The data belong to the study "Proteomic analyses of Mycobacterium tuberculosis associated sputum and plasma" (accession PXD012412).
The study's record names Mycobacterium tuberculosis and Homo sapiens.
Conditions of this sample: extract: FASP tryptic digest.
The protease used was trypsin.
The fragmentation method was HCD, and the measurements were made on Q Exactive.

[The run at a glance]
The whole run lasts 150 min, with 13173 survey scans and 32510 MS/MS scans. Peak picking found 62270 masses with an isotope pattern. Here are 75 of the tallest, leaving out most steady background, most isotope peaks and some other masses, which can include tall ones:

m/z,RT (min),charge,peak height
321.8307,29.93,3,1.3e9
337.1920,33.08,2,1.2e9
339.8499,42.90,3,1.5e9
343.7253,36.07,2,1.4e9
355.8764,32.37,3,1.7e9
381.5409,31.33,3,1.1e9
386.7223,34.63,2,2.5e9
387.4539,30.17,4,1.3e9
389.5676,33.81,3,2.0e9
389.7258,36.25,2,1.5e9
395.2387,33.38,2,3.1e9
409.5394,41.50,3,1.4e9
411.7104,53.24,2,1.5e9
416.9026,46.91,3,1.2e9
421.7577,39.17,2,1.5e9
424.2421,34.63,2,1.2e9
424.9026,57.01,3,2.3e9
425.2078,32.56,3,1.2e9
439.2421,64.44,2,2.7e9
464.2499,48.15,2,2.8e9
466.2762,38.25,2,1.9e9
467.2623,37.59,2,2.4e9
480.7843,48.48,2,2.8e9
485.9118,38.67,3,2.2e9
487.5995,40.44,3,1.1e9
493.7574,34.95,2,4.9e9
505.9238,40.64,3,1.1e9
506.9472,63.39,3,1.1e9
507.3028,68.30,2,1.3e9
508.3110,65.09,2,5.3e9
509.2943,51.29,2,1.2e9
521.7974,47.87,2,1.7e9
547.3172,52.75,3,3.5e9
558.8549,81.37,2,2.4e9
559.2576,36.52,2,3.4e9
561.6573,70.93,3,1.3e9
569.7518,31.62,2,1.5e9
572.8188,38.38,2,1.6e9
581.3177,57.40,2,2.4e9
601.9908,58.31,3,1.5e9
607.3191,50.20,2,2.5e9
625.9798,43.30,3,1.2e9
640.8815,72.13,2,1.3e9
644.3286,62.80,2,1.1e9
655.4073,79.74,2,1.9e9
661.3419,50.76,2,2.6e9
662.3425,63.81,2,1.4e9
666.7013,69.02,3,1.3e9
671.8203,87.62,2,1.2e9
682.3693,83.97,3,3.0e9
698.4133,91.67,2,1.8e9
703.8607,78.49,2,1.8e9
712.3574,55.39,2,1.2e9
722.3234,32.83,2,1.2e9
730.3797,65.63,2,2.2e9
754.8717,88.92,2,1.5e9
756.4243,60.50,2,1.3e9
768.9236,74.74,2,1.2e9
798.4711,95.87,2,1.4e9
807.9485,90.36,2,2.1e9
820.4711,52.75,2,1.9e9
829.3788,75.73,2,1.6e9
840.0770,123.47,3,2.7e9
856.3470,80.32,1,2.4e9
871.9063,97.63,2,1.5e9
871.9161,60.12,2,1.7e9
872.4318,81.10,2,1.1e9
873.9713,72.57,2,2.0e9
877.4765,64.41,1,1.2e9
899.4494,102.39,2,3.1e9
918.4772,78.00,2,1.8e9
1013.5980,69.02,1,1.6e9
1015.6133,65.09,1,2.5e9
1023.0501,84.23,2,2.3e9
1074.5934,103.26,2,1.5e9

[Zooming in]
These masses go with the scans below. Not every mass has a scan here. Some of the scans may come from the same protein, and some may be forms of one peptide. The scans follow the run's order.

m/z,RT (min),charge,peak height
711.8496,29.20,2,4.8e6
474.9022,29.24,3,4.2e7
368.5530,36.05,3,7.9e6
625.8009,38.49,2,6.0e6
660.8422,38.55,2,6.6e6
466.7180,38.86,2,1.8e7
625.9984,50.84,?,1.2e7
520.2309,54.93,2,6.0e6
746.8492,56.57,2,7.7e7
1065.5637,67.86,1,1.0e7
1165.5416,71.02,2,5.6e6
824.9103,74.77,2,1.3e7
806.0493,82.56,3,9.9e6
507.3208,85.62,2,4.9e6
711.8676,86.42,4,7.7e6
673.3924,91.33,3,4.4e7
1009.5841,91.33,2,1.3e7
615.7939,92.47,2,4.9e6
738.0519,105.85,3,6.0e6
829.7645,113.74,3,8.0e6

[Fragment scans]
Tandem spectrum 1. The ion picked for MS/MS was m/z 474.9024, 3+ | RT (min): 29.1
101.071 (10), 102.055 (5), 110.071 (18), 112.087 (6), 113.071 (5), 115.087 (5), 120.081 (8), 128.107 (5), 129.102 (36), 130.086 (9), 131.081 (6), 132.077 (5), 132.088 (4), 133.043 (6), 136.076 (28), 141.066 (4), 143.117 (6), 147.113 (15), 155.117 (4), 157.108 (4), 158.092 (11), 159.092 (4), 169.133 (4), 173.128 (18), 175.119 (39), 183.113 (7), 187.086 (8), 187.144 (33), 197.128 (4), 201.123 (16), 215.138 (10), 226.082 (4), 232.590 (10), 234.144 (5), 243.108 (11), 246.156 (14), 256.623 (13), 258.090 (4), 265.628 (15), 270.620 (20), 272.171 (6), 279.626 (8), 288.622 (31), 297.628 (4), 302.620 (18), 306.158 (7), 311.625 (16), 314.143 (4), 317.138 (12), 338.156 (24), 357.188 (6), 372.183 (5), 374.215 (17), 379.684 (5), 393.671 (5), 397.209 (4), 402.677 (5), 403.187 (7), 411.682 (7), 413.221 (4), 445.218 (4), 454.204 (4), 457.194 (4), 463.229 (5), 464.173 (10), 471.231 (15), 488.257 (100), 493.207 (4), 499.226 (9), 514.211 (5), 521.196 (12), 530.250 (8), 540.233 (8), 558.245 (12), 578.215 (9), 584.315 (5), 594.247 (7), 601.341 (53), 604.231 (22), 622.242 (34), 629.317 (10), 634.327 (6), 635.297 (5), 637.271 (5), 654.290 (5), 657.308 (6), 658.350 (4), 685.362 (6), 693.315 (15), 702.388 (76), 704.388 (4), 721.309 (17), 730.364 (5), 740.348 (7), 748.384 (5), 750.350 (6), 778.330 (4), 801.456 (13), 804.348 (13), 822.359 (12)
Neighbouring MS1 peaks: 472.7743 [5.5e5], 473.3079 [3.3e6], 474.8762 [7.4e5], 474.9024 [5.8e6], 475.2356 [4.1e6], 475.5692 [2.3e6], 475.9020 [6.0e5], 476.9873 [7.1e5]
Suggested sequence: RC[+57.0215]M[+15.9949]GTVTLNQAR
Est. probability: 99%
Protein: Cathelicidin antimicrobial peptide (CAMP, P49913)
Assignments:
175.119	y1+
246.156	y2+
374.215	y3+
488.257	y4+
601.341	y5+
702.388	y6+
801.456	y7+
317.138	b2+
464.173	b3+
232.590	b3++
521.196	b4+
622.242	b5+
311.625	b5++
721.309	b6+
822.359	b7+
411.682	b7++
157.108	y1-H2O+
158.092	y1-NH3+
357.188	y3-NH3+
471.231	y4-NH3+
584.315	y5-NH3+
685.362	y6-NH3+
457.194	b4-CH4SO+
558.245	b5-CH4SO+
604.231	b5-H2O+
302.620	b5-H2O++
657.308	b6-CH4SO+
804.348	b7-H2O+
402.677	b7-H2O++
594.247	a5+
693.315	a6+
173.128	int TV-CO
183.113	int TV-H2O
187.144	int TL-CO
197.128	int TL-H2O
201.123	int TV
215.138	int TL
243.108	int NQ
314.143	int NQA
101.071	imm Q
112.087	imm R-NH3
133.043	imm C(cam)

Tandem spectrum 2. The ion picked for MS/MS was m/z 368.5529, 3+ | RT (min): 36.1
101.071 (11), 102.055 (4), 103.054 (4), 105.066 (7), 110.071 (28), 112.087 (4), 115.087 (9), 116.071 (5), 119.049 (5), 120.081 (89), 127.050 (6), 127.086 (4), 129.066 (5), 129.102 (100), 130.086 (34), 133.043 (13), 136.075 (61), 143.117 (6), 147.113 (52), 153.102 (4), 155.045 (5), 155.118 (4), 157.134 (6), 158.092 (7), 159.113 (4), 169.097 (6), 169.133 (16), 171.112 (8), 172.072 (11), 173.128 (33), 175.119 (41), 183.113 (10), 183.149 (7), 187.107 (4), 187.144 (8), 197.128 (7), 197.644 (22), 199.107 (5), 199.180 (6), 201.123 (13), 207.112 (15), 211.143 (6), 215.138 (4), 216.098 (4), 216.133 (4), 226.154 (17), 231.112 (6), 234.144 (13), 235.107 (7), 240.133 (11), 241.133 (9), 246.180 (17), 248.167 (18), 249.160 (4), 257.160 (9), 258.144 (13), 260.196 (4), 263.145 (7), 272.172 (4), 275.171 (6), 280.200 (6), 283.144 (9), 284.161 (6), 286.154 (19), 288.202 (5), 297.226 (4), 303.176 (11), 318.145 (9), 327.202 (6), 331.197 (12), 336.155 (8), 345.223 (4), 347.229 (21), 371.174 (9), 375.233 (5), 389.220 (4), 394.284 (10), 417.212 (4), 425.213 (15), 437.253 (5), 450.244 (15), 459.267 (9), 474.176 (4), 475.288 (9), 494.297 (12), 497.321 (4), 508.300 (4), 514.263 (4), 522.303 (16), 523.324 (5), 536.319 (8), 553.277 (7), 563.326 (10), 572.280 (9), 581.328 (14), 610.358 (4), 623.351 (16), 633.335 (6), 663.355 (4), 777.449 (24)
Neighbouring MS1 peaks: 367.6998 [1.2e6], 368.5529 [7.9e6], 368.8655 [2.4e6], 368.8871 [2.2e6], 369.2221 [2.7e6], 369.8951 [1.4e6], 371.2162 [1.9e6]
Suggested sequence: TPKPVSFTVK
Est. probability: 99%
Protein: Cathelicidin antimicrobial peptide (CAMP, P49913)
Assignments:
147.113	y1+
246.180	y2+
347.229	y3+
494.297	y4+
581.328	y5+
777.449	y7+
199.107	b2+
327.202	b3+
523.324	b5+
610.358	b6+
129.102	y1-H2O+
130.086	y1-NH3+
171.112	a2+
284.161	int PVS
318.145	int SFT-H2O
336.155	int SFT
120.081	imm F

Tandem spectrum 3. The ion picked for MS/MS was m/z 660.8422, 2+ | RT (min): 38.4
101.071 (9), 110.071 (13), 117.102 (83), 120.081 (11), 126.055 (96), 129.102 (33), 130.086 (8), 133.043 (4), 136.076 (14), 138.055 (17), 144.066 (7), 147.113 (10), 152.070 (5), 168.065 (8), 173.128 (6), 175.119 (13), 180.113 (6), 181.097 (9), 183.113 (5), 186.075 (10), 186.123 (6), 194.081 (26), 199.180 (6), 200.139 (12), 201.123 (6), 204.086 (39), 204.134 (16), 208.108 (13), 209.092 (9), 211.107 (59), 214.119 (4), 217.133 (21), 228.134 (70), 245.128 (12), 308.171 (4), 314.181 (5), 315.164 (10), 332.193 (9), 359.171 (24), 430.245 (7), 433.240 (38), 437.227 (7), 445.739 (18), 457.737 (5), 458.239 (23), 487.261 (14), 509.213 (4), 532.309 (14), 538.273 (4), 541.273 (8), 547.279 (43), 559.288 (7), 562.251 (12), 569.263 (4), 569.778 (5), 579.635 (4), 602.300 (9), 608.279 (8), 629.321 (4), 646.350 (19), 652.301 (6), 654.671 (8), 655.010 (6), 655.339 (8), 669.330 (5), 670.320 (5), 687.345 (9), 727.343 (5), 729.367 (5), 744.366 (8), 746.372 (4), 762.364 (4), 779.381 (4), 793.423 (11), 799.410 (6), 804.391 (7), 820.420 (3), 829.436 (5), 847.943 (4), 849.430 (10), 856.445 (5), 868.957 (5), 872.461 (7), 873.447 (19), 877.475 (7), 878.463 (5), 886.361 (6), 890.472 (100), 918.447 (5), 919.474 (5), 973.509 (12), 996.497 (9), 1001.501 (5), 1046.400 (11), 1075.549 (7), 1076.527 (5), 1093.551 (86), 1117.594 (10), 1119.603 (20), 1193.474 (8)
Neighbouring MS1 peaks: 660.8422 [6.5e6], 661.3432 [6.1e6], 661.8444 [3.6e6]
Suggested sequence: VQPFN[+203.0794]VTQGK
Est. probability: 60%
Protein: Lysosome-associated membrane glycoprotein 2 (LAMP2, P13473), if the peptide is right
Assignments:
147.113	y1+
204.134	y2+
332.193	y3+
433.240	y4+
532.309	y5+
849.430	y6+
996.497	y7+
1093.551	y8+
547.279	y8++
228.134	b2+
129.102	y1-H2O+
130.086	y1-NH3+
186.123	y2-H2O+
314.181	y3-H2O+
315.164	y3-NH3+
1075.549	y8-H2O+
1076.527	y8-NH3+
538.273	y8-H2O++
602.300	y9-H2O++
211.107	b2-NH3+
200.139	a2+
562.251	int PFN[+203.0794]
762.364	int PFN[+203.0794]VT
101.071	imm Q
120.081	imm F

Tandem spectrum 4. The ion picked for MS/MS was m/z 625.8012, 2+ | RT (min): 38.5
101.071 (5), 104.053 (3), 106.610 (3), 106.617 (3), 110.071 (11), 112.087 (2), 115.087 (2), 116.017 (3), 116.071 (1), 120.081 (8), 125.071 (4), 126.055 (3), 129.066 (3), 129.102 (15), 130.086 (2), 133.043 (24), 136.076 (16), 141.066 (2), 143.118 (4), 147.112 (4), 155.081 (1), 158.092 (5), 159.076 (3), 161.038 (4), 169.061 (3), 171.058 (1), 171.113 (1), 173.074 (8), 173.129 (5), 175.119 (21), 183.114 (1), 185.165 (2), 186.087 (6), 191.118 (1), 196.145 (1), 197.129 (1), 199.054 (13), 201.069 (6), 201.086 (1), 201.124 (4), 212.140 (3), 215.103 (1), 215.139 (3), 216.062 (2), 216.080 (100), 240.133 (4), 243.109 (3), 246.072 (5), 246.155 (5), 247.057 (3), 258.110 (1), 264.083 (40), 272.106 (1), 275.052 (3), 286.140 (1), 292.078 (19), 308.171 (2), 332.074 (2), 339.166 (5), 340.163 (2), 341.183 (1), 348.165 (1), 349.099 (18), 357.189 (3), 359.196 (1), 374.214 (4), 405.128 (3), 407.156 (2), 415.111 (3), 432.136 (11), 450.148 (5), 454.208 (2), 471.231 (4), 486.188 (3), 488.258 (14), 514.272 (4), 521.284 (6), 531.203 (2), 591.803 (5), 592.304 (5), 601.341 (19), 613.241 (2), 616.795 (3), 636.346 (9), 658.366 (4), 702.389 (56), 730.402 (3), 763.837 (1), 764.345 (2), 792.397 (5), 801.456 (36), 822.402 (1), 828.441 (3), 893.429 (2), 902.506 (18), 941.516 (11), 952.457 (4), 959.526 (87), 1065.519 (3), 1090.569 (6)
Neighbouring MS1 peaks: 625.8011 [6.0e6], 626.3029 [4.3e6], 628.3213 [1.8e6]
Relative to scan 1, this peptide measures about 172.10 Da lighter. The peaks in common include scan 1's y1+, y2+, y3+, y4+, y5+, y6+ and y7+. Moved by the same mass: that scan's b3+ to 292.078 (b2+ here), b4+ to 349.099 (b3+ here), b5+ to 450.148 (b4+ here).
Suggested sequence: C[+57.0215]MGTVTLNQAR
Est. probability: 99%
Protein: Cathelicidin antimicrobial peptide (CAMP, P49913)
Assignments:
175.119	y1+
246.155	y2+
374.214	y3+
488.258	y4+
601.341	y5+
702.389	y6+
801.456	y7+
902.506	y8+
959.526	y9+
1090.569	y10+
292.078	b2+
349.099	b3+
450.148	b4+
158.092	y1-NH3+
357.189	y3-NH3+
471.231	y4-NH3+
941.516	y9-H2O+
432.136	b4-H2O+
531.203	b5-H2O+
133.043	a1+
264.083	a2+
616.795	p-H2O++
141.066	int GT-H2O
159.076	int GT
173.129	int TV-CO
183.114	int TV-H2O
197.129	int TL-H2O
201.124	int TV
215.139	int TL
243.109	int NQ
101.071	imm Q
104.053	imm M
112.087	imm R-NH3

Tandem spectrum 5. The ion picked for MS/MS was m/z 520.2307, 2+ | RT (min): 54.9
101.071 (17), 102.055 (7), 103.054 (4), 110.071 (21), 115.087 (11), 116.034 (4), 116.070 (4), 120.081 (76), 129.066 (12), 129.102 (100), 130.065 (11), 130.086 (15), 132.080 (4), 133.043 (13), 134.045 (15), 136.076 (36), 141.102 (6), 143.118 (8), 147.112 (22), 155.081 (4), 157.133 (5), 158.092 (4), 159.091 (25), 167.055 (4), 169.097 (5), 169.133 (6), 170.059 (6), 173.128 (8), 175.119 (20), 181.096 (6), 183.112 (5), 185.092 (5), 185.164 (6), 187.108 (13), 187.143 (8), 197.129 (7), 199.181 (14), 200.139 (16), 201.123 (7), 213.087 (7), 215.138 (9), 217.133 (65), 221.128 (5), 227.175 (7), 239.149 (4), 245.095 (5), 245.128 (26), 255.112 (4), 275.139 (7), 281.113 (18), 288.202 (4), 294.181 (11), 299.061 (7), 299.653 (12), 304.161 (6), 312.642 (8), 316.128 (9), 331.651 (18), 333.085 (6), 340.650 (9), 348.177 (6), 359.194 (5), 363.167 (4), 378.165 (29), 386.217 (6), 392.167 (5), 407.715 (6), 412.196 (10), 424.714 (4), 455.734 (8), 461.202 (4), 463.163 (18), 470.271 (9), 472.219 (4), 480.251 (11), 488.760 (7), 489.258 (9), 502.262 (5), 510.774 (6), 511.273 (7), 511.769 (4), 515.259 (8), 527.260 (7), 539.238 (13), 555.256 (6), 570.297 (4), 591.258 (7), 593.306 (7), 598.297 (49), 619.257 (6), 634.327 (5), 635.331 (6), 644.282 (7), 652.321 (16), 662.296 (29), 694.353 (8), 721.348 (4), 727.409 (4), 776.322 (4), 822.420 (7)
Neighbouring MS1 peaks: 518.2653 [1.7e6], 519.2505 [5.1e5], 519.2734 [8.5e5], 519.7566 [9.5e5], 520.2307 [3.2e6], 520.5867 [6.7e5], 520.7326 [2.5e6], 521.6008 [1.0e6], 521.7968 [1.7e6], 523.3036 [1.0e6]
Suggested sequence: AKWEM[+15.9949]PFD
Est. probability: 99%
Protein: Alpha-1-antichymotrypsin (SERPINA3, P01011)
Assignments:
134.045	y1+
281.113	y2+
378.165	y3+
200.139	b2+
386.217	b3+
515.259	b4+
662.296	b5+
331.651	b5++
116.034	y1-H2O+
461.202	y4-CH4SO+
776.322	y6-CH4SO+
183.112	b2-NH3+
598.297	b5-CH4SO+
644.282	b5-H2O+
463.163	int WEM[+15.9949]
591.258	int KWEM[+15.9949]
102.055	imm E
120.081	imm F
159.091	imm W

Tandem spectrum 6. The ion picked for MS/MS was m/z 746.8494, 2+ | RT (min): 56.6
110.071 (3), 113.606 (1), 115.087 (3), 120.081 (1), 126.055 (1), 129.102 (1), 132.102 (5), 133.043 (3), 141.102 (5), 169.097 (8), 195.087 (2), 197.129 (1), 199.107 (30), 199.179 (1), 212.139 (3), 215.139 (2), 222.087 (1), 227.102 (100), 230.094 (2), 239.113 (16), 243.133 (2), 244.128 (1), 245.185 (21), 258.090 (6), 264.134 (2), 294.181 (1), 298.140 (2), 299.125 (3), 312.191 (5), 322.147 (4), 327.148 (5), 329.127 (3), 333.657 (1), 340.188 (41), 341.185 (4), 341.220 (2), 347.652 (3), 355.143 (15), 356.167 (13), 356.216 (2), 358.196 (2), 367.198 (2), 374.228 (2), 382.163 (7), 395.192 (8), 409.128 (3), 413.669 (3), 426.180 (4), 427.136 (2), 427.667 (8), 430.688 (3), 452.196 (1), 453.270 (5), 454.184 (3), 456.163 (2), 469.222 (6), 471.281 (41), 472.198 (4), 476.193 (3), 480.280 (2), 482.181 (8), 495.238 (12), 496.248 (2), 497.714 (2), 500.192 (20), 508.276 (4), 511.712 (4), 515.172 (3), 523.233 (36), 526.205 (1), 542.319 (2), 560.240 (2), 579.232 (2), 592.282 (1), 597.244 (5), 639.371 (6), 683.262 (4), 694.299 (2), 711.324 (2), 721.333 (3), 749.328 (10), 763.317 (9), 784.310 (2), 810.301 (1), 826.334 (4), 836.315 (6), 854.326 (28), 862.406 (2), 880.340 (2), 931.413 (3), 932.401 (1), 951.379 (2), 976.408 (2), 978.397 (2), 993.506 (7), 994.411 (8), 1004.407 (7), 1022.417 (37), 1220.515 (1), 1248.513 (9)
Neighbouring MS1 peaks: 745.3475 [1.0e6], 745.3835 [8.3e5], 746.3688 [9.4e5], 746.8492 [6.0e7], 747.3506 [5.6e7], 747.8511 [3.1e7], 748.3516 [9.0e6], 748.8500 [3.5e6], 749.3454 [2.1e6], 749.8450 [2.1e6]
Suggested sequence: THTC[+57.0215]PPC[+57.0215]PAPELL
Est. probability: 99%
Protein: Immunoglobulin gamma-1 heavy chain (P0DOX5) (or a close relative)
Assignments:
132.102	y1+
245.185	y2+
374.228	y3+
471.281	y4+
542.319	y5+
639.371	y6+
993.506	y9+
239.113	b2+
500.192	b4+
597.244	b5+
694.299	b6+
347.652	b6++
854.326	b7+
427.667	b7++
951.379	b8+
476.193	b8++
1022.417	b9+
511.712	b9++
560.240	b10++
1248.513	b11+
356.216	y3-H2O+
453.270	y4-H2O+
322.147	b3-H2O+
482.181	b4-H2O+
579.232	b5-H2O+
836.315	b7-H2O+
1004.407	b9-H2O+
472.198	a4+
826.334	a7+
1220.515	a11+
298.140	int APE
329.127	int C[+57.0215]PA
340.188	int PEL
355.143	int C[+57.0215]PP
395.192	int PAPE
426.180	int PC[+57.0215]PA
452.196	int PPC[+57.0215]P
508.276	int PAPEL
515.172	int C[+57.0215]PPC[+57.0215]
523.233	int PPC[+57.0215]PA
110.071	imm H
133.043	imm C(cam)

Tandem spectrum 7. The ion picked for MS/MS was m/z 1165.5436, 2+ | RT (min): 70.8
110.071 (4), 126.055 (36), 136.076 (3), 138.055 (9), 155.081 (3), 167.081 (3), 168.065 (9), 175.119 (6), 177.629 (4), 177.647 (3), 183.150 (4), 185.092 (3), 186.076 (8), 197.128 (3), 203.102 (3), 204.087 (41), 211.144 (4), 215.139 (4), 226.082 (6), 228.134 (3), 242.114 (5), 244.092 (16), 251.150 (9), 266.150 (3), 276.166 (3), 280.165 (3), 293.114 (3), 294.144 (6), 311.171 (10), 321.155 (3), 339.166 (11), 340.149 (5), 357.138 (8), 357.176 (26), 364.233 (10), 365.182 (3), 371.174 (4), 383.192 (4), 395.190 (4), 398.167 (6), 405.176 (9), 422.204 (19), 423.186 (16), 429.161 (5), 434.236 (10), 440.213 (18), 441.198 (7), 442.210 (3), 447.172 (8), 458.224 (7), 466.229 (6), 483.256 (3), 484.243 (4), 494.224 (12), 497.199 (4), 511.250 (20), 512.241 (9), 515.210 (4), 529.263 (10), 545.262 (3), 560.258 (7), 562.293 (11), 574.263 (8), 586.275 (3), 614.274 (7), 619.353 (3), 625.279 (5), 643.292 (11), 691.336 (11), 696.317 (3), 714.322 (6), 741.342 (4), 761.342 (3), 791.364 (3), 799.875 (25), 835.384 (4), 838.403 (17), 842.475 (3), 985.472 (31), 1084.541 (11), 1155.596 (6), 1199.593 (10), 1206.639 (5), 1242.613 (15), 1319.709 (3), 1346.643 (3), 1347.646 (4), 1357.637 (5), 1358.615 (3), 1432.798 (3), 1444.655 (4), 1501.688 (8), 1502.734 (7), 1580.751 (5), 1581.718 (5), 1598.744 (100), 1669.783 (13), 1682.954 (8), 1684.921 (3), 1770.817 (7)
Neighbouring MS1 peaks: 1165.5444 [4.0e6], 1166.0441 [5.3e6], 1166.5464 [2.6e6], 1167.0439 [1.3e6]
Suggested sequence: ENLT[+203.0794]APGSDSAVFFEQGTTR
Est. probability: 65%
Alternative assignments: EN[+203.0794]LTAPGSDSAVFFEQGTTR - 5%
Positional isomers that this scan does not fully resolve.
Protein: Ceruloplasmin (CP, P00450), if the peptide is right
Assignments for the leading candidate:
175.119	y1+
276.166	y2+
434.236	y4+
562.293	y5+
691.336	y6+
838.403	y7+
985.472	y8+
1084.541	y9+
1242.613	y11+
1357.637	y12+
1444.655	y13+
1501.688	y14+
1598.744	y15+
799.875	y15++
1669.783	y16+
244.092	b2+
357.176	b3+
545.262	y5-NH3+
1581.718	y15-NH3+
791.364	y15-NH3++
226.082	b2-H2O+
339.166	b3-H2O+
340.149	b3-NH3+
643.292	b4-H2O+
155.081	int PG
185.092	int TT-H2O
203.102	int TT
228.134	int NL
242.114	int PGS
357.138	int PGSD
405.176	int FEQ
515.210	int PGSDSA

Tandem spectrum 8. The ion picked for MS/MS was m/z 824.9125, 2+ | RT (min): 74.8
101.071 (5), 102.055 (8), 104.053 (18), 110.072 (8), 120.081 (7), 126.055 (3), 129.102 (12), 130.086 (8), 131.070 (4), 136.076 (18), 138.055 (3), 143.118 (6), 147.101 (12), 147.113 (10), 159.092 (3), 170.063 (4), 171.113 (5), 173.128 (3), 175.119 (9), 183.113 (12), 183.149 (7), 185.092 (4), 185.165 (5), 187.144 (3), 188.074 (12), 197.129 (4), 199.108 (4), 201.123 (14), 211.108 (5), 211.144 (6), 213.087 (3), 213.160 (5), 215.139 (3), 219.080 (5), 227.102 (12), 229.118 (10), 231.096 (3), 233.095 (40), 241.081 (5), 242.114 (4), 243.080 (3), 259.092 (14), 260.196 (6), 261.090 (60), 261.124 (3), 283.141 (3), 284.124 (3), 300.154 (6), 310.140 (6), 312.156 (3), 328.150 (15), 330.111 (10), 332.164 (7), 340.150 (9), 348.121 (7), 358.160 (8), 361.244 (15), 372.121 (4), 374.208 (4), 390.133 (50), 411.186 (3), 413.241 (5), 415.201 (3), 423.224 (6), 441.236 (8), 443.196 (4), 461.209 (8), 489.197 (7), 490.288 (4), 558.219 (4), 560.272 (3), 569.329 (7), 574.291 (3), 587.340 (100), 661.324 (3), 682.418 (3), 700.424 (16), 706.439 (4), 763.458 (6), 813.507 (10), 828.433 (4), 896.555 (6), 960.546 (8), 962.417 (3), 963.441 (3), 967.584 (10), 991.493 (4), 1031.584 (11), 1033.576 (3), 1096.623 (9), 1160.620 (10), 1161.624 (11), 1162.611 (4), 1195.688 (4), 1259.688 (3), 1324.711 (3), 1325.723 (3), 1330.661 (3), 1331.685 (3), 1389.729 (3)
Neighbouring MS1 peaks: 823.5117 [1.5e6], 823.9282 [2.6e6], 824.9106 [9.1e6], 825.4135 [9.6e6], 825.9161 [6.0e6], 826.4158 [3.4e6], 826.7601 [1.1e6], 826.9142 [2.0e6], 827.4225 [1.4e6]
Suggested sequence: MEEVEAM[+15.9949]LLPETLK
Est. probability: 99%
Protein: Alpha-1-antichymotrypsin (SERPINA3, P01011)
Assignments:
147.113	y1+
260.196	y2+
361.244	y3+
490.288	y4+
587.340	y5+
700.424	y6+
813.507	y7+
960.546	y8+
1031.584	y9+
1160.620	y10+
1259.688	y11+
261.090	b2+
390.133	b3+
489.197	b4+
129.102	y1-H2O+
130.086	y1-NH3+
569.329	y5-H2O+
682.418	y6-H2O+
967.584	y9-CH4SO+
1096.623	y10-CH4SO+
1195.688	y11-CH4SO+
243.080	b2-H2O+
372.121	b3-H2O+
233.095	a2+
461.209	a4+
183.149	int LP-CO
187.144	int TL-CO
197.129	int TL-H2O
199.108	int PE-CO
201.123	int EV-CO
211.108	int EV-H2O
211.144	int LP
213.087	int ET-H2O
215.139	int TL
219.080	int AM[+15.9949]
227.102	int PE
229.118	int EV
231.096	int ET
241.081	int EE-H2O
259.092	int EE
300.154	int VEA
310.140	int PET-H2O
328.150	int PET
330.111	int EAM[+15.9949]-H2O
332.164	int AM[+15.9949]L
340.150	int EEV-H2O
348.121	int EAM[+15.9949]
358.160	int EEV
374.208	int M[+15.9949]LL
441.236	int LPET
102.055	imm E
104.053	imm M
1161.624	y10+ 13C

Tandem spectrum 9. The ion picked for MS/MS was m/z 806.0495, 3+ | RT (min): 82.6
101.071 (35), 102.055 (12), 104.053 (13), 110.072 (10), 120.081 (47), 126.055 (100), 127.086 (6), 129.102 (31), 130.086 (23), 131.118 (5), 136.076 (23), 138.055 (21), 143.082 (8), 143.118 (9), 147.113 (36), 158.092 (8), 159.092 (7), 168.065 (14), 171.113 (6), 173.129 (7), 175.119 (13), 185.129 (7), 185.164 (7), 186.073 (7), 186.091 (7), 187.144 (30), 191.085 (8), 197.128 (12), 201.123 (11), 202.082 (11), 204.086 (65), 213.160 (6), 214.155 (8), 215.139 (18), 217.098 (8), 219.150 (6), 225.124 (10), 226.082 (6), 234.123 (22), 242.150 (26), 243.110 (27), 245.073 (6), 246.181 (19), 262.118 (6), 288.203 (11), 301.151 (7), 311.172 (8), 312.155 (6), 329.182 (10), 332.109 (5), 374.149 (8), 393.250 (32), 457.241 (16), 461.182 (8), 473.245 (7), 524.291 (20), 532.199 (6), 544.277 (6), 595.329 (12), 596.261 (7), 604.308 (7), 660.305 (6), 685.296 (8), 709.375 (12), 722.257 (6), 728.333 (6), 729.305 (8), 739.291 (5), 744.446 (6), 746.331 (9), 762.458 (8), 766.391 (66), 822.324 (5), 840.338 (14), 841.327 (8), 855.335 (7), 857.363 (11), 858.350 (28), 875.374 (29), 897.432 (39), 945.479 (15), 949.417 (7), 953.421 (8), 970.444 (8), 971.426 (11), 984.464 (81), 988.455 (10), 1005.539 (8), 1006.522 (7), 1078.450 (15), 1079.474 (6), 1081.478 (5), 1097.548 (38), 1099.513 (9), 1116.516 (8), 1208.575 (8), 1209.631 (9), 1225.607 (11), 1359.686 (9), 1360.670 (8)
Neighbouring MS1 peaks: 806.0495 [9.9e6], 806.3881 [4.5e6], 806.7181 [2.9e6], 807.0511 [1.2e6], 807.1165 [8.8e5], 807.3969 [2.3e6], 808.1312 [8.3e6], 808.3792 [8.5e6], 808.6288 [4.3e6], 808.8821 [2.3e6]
Suggested sequence: unknown

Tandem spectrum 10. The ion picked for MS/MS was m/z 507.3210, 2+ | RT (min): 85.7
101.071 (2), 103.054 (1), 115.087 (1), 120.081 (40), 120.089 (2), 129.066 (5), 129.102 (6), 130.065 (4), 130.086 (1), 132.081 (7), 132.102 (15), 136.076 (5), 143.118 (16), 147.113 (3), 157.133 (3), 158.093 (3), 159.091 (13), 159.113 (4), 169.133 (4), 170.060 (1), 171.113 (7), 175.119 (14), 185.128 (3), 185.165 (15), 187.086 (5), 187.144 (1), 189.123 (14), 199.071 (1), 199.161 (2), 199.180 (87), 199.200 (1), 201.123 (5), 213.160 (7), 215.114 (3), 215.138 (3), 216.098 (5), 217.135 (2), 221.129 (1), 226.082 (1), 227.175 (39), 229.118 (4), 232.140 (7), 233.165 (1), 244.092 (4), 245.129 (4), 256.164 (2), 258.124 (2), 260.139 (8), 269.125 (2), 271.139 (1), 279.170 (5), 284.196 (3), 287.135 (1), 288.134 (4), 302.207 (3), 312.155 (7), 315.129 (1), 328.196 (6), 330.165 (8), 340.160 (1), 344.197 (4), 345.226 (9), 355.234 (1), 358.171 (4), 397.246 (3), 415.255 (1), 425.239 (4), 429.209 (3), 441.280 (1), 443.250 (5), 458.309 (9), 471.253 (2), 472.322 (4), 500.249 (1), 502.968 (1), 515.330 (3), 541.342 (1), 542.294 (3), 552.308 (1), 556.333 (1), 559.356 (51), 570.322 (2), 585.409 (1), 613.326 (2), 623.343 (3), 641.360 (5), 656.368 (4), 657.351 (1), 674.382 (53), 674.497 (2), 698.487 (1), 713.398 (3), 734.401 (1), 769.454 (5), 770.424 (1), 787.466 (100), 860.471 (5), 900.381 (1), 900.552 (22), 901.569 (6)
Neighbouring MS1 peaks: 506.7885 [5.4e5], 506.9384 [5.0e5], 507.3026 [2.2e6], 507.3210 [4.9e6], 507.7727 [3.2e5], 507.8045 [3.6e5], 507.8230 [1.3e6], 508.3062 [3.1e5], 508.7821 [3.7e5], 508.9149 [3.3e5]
Suggested sequence: ILDTLGLLR
Est. probability: 65%
Protein: Kanadaptin (SLC4A1AP, Q9BWU0), if the peptide is right
Assignments:
175.119	y1+
458.309	y4+
787.466	y7+
900.552	y8+
227.175	b2+
443.250	b4+
556.333	b5+
158.093	y1-NH3+
441.280	y4-NH3+
769.454	y7-H2O+
425.239	b4-H2O+
199.180	a2+
415.255	a4+
284.196	int LGL
312.155	int LDT-H2O
330.165	int LDT

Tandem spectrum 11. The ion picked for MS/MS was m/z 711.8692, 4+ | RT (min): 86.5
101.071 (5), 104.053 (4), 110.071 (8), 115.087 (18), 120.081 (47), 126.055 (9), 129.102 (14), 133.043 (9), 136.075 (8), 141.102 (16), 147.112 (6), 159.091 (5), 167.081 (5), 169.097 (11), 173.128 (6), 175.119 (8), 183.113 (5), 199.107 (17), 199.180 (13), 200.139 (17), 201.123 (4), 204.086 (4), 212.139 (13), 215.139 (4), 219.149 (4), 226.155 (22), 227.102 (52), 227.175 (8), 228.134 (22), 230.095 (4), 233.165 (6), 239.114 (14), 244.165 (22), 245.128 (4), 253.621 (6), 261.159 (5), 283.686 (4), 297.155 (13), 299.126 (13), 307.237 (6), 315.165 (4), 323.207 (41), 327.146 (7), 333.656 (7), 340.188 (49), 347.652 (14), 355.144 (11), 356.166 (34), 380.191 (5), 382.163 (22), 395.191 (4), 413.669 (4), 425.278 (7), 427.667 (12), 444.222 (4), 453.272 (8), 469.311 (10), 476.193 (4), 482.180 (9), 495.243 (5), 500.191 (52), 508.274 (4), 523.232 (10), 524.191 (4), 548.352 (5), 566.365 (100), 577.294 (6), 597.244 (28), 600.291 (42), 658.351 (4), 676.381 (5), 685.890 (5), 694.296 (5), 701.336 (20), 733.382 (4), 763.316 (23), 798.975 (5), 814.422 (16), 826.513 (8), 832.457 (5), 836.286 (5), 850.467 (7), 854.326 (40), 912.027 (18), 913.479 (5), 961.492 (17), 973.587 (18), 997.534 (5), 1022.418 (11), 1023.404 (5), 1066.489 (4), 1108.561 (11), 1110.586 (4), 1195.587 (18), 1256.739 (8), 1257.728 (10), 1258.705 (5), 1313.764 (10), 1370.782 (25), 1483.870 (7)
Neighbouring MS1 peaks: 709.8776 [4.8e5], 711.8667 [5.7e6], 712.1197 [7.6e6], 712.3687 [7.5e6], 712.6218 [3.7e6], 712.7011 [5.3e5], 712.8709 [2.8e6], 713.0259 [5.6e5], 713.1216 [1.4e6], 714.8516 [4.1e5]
Relative to scan 6, this peptide measures about 1351.76 Da heavier. The peaks in common include that scan's b4+, b5+, b6+, b6++, b7+, b7++, b8++ and b9+. Shifted by that mass: that scan's y1+ to 1483.870 (y14+ here).
Suggested sequence: THTC[+57.0215]PPC[+57.0215]PAPELLGGPSVFLFPPKPK
Est. probability: 99%
Protein: Immunoglobulin gamma-1 heavy chain (P0DOX5) (or a close relative)
Assignments:
147.112	y1+
244.165	y2+
469.311	y4+
566.365	y5+
283.686	y5++
826.513	y7+
973.587	y8+
1256.739	y11+
1313.764	y12+
1370.782	y13+
685.890	y13++
1483.870	y14+
798.975	y15++
912.027	y17++
239.114	b2+
500.191	b4+
597.244	b5+
299.126	b5++
694.296	b6+
347.652	b6++
854.326	b7+
427.667	b7++
476.193	b8++
1022.418	b9+
129.102	y1-H2O+
226.155	y2-H2O+
482.180	b4-H2O+
228.134	int LGG
323.207	int PPK
340.188	int PEL
355.144	int C[+57.0215]PP
395.191	int PAPE
453.272	int PELL
508.274	int PAPEL
523.232	int PPC[+57.0215]PA
110.071	imm H
120.081	imm F
133.043	imm C(cam)

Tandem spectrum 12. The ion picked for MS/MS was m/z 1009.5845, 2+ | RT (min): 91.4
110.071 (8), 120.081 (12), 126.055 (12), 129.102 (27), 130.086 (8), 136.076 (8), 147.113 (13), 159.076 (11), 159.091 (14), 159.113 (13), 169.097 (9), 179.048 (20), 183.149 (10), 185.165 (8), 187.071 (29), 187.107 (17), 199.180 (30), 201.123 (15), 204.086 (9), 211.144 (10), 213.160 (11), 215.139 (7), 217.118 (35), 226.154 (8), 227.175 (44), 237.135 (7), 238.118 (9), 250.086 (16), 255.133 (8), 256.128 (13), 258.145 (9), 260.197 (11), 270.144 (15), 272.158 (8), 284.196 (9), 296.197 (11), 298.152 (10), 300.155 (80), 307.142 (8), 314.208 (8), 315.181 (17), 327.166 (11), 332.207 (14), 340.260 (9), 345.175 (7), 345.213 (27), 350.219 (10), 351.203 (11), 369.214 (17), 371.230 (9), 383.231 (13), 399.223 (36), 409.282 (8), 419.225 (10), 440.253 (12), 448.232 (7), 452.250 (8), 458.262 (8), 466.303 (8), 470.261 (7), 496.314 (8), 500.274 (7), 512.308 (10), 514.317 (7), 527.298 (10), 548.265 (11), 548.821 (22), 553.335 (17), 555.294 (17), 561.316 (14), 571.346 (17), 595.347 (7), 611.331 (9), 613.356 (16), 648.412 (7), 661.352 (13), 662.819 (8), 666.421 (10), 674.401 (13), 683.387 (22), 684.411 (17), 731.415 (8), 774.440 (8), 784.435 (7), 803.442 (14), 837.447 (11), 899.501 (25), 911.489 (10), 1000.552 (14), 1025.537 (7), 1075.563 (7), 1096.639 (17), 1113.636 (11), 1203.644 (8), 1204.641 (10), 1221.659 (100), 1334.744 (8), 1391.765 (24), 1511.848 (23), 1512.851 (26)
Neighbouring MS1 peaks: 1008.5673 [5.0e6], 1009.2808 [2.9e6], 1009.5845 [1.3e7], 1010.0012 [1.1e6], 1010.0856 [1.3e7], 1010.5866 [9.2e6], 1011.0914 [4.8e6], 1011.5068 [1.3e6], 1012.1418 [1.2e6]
Suggested sequence: LLLSSLGIPVNHLIEGSQK
Est. probability: 99%
Protein: Secretoglobin family 3A member 1 (SCGB3A1, Q96QR1)
Assignments:
147.113	y1+
419.225	y4+
548.265	y5+
661.352	y6+
774.440	y7+
911.489	y8+
1025.537	y9+
1221.659	y11+
611.331	y11++
1334.744	y12+
1391.765	y13+
227.175	b2+
340.260	b3+
129.102	y1-H2O+
130.086	y1-NH3+
258.145	y2-NH3+
345.175	y3-NH3+
1203.644	y11-H2O+
1204.641	y11-NH3+
409.282	b4-H2O+
496.314	b5-H2O+
666.421	b7-H2O+
199.180	a2+
284.196	int LGI
296.197	int LLS-H2O
300.155	int IEG
314.208	int LLS
371.230	int SLGI
448.232	int PVNH
561.316	int PVNHL
674.401	int PVNHLI
110.071	imm H

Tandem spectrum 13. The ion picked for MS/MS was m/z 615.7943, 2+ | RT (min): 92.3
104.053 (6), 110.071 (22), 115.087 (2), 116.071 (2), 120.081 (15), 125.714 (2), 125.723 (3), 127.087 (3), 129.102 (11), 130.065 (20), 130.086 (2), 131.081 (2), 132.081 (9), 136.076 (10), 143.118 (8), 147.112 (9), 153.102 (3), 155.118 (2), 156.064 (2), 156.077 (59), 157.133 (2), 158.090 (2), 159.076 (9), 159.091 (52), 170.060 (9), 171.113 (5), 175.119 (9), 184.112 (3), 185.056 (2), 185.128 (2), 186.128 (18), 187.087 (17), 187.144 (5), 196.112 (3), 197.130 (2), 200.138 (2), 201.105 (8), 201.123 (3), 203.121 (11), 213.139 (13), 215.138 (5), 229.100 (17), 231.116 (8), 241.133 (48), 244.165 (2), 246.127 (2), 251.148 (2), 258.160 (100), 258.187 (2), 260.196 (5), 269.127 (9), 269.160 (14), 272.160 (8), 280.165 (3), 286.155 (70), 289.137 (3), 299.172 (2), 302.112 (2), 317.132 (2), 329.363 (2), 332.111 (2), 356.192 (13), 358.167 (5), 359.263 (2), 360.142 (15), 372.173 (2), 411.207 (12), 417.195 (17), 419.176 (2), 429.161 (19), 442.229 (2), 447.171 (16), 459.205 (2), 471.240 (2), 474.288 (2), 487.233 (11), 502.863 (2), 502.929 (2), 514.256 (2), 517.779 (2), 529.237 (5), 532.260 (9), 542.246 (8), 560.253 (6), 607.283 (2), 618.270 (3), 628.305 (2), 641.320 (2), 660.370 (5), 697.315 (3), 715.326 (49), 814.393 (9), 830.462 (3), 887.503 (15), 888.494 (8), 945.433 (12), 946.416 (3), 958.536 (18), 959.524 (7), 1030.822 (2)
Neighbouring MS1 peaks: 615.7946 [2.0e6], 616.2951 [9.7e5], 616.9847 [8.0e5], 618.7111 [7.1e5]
Suggested sequence: WVMVPMMSLH
Est. probability: 99%
Protein: Alpha-1-antichymotrypsin (SERPINA3, P01011)
Assignments:
156.077	y1+
269.160	y2+
356.192	y3+
487.233	y4+
618.270	y5+
715.326	y6+
358.167	y6++
814.393	y7+
945.433	y8+
286.155	b2+
417.195	b3+
251.148	y2-H2O+
697.315	y6-H2O+
258.160	a2+
607.283	p-NH3++
197.130	int VP
201.105	int PM-CO
201.123	int SL
203.121	int VM-CO
229.100	int PM
231.116	int VM
360.142	int PMM
447.171	int PMMS
560.253	int PMMSL
104.053	imm M
110.071	imm H
159.091	imm W

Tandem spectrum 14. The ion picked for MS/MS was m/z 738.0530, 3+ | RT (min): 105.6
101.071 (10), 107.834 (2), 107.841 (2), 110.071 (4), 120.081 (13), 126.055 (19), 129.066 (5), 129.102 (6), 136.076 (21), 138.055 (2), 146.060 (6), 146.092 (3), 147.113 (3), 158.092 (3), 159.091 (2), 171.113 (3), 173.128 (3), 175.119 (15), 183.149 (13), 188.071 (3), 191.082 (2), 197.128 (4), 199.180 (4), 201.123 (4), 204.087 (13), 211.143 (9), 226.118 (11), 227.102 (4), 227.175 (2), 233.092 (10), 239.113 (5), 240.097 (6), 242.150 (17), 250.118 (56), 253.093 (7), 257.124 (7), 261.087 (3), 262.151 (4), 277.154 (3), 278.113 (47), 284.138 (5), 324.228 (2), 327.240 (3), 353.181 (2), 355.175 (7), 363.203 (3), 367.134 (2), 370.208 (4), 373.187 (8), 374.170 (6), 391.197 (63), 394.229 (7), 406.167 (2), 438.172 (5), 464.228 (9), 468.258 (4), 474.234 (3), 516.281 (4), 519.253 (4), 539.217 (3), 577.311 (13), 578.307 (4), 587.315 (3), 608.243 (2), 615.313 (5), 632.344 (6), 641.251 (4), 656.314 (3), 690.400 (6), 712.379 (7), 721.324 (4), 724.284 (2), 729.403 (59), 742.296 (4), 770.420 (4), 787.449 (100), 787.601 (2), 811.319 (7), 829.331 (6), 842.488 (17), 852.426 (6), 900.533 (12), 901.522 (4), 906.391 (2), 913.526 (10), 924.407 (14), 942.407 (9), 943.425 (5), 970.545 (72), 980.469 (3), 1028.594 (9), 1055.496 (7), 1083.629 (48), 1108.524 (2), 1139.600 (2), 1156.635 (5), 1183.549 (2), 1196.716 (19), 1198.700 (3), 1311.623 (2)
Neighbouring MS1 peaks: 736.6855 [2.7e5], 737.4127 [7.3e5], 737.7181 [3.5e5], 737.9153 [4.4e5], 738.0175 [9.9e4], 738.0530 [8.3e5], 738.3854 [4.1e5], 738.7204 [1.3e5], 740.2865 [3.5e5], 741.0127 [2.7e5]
Suggested sequence: unidentified

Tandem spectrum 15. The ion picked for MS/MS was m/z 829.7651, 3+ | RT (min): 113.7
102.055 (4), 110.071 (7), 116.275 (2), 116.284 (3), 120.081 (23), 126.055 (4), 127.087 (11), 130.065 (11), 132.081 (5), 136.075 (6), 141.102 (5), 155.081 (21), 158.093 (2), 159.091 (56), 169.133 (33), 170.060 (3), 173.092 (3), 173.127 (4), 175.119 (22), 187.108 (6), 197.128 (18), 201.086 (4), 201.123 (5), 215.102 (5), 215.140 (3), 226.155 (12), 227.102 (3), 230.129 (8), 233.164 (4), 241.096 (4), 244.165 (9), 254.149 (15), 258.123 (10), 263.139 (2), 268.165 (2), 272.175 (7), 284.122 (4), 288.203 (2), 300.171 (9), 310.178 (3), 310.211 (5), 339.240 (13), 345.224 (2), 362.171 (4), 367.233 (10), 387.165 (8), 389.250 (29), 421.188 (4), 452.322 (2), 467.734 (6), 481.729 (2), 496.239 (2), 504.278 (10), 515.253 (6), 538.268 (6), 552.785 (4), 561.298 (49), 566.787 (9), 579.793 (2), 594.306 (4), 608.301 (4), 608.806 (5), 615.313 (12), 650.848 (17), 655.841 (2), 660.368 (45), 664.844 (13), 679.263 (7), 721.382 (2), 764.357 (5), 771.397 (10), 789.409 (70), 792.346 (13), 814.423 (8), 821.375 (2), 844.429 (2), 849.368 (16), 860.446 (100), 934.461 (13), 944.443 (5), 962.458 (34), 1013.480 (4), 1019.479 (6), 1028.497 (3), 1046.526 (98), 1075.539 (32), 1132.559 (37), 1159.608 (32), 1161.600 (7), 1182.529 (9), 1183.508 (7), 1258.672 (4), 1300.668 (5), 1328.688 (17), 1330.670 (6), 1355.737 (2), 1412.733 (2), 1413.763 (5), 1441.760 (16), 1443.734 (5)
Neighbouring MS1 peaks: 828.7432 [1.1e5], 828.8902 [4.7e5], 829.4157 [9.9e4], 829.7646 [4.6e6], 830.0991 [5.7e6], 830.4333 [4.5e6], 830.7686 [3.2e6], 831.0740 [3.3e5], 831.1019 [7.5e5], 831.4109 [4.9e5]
Suggested sequence: GPEEEHLGILGPVIWAEVGDTIR
Est. probability: 99%
Protein: Ceruloplasmin (CP, P00450)
Assignments:
175.119	y1+
288.203	y2+
389.250	y3+
504.278	y4+
561.298	y5+
660.368	y6+
789.409	y7+
860.446	y8+
1046.526	y9+
1159.608	y10+
1258.672	y11+
1355.737	y12+
1412.733	y13+
155.081	b2+
284.122	b3+
679.263	b6+
792.346	b7+
849.368	b8+
962.458	b9+
481.729	b9++
1075.539	b10+
538.268	b10++
1132.559	b11+
566.787	b11++
615.313	b12++
1328.688	b13+
664.844	b13++
1441.760	b14+
721.382	b14++
814.423	b15++
158.093	y1-NH3+
771.397	y7-H2O+
1028.497	y9-H2O+
515.253	y9-NH3++
944.443	b9-H2O+
655.841	b13-H2O++
127.087	a2+
764.357	a7+
821.375	a8+
934.461	a9+
1413.763	a14+
169.133	int PV-CO
173.092	int AE-CO
197.128	int PV
201.086	int AE
215.140	int TI
227.102	int PE
230.129	int WA-CO
254.149	int GPV
258.123	int WA
268.165	int LGP
272.175	int IW-CO
300.171	int IW
310.211	int PVI
367.233	int LGPV
387.165	int WAE
102.055	imm E
110.071	imm H
159.091	imm W

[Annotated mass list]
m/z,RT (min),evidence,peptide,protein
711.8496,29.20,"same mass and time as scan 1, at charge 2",RC[+57.0215]M[+15.9949]GTVTLNQAR,CAMP
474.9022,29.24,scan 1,RC[+57.0215]M[+15.9949]GTVTLNQAR,CAMP
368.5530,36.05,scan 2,TPKPVSFTVK,CAMP
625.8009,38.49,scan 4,C[+57.0215]MGTVTLNQAR,CAMP
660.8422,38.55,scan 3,VQPFN[+203.0794]VTQGK (uncertain),"LAMP2, if the peptide is right"
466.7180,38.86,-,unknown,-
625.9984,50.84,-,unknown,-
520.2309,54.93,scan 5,AKWEM[+15.9949]PFD,SERPINA3
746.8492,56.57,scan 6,THTC[+57.0215]PPC[+57.0215]PAPELL,Immunoglobulin gamma-1 heavy chain (P0DOX5) (or a close relative)
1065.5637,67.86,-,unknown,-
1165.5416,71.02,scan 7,ENLT[+203.0794]APGSDSAVFFEQGTTR (uncertain),"CP, if the peptide is right"
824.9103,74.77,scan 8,MEEVEAM[+15.9949]LLPETLK,SERPINA3
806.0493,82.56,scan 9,unknown,-
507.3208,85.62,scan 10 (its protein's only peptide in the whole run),ILDTLGLLR (uncertain),"SLC4A1AP, if the peptide is right (rests on one peptide)"
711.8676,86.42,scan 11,THTC[+57.0215]PPC[+57.0215]PAPELLGGPSVFLFPPKPK,Immunoglobulin gamma-1 heavy chain (P0DOX5) (or a close relative)
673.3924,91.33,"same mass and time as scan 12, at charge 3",LLLSSLGIPVNHLIEGSQK,SCGB3A1
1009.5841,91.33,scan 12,LLLSSLGIPVNHLIEGSQK,SCGB3A1
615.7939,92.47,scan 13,WVMVPMMSLH,SERPINA3
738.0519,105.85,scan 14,unknown,-
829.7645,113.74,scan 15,GPEEEHLGILGPVIWAEVGDTIR,CP

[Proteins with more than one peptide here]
- Scans 1, 2 and 4: 3 peptides of Cathelicidin antimicrobial peptide (CAMP, P49913). These scans cover residues 73-82 and 107-118 of its 170 residues.
- Scans 5, 8 and 13: 3 peptides of Alpha-1-antichymotrypsin (SERPINA3, P01011). These scans cover residues 215-222, 238-247 and 284-297 of its 423 residues.
- Scans 6 and 11: 2 peptides of Immunoglobulin gamma-1 heavy chain (P0DOX5). These scans cover residues 225-250 of its 449 residues. Each could also come from a close relative.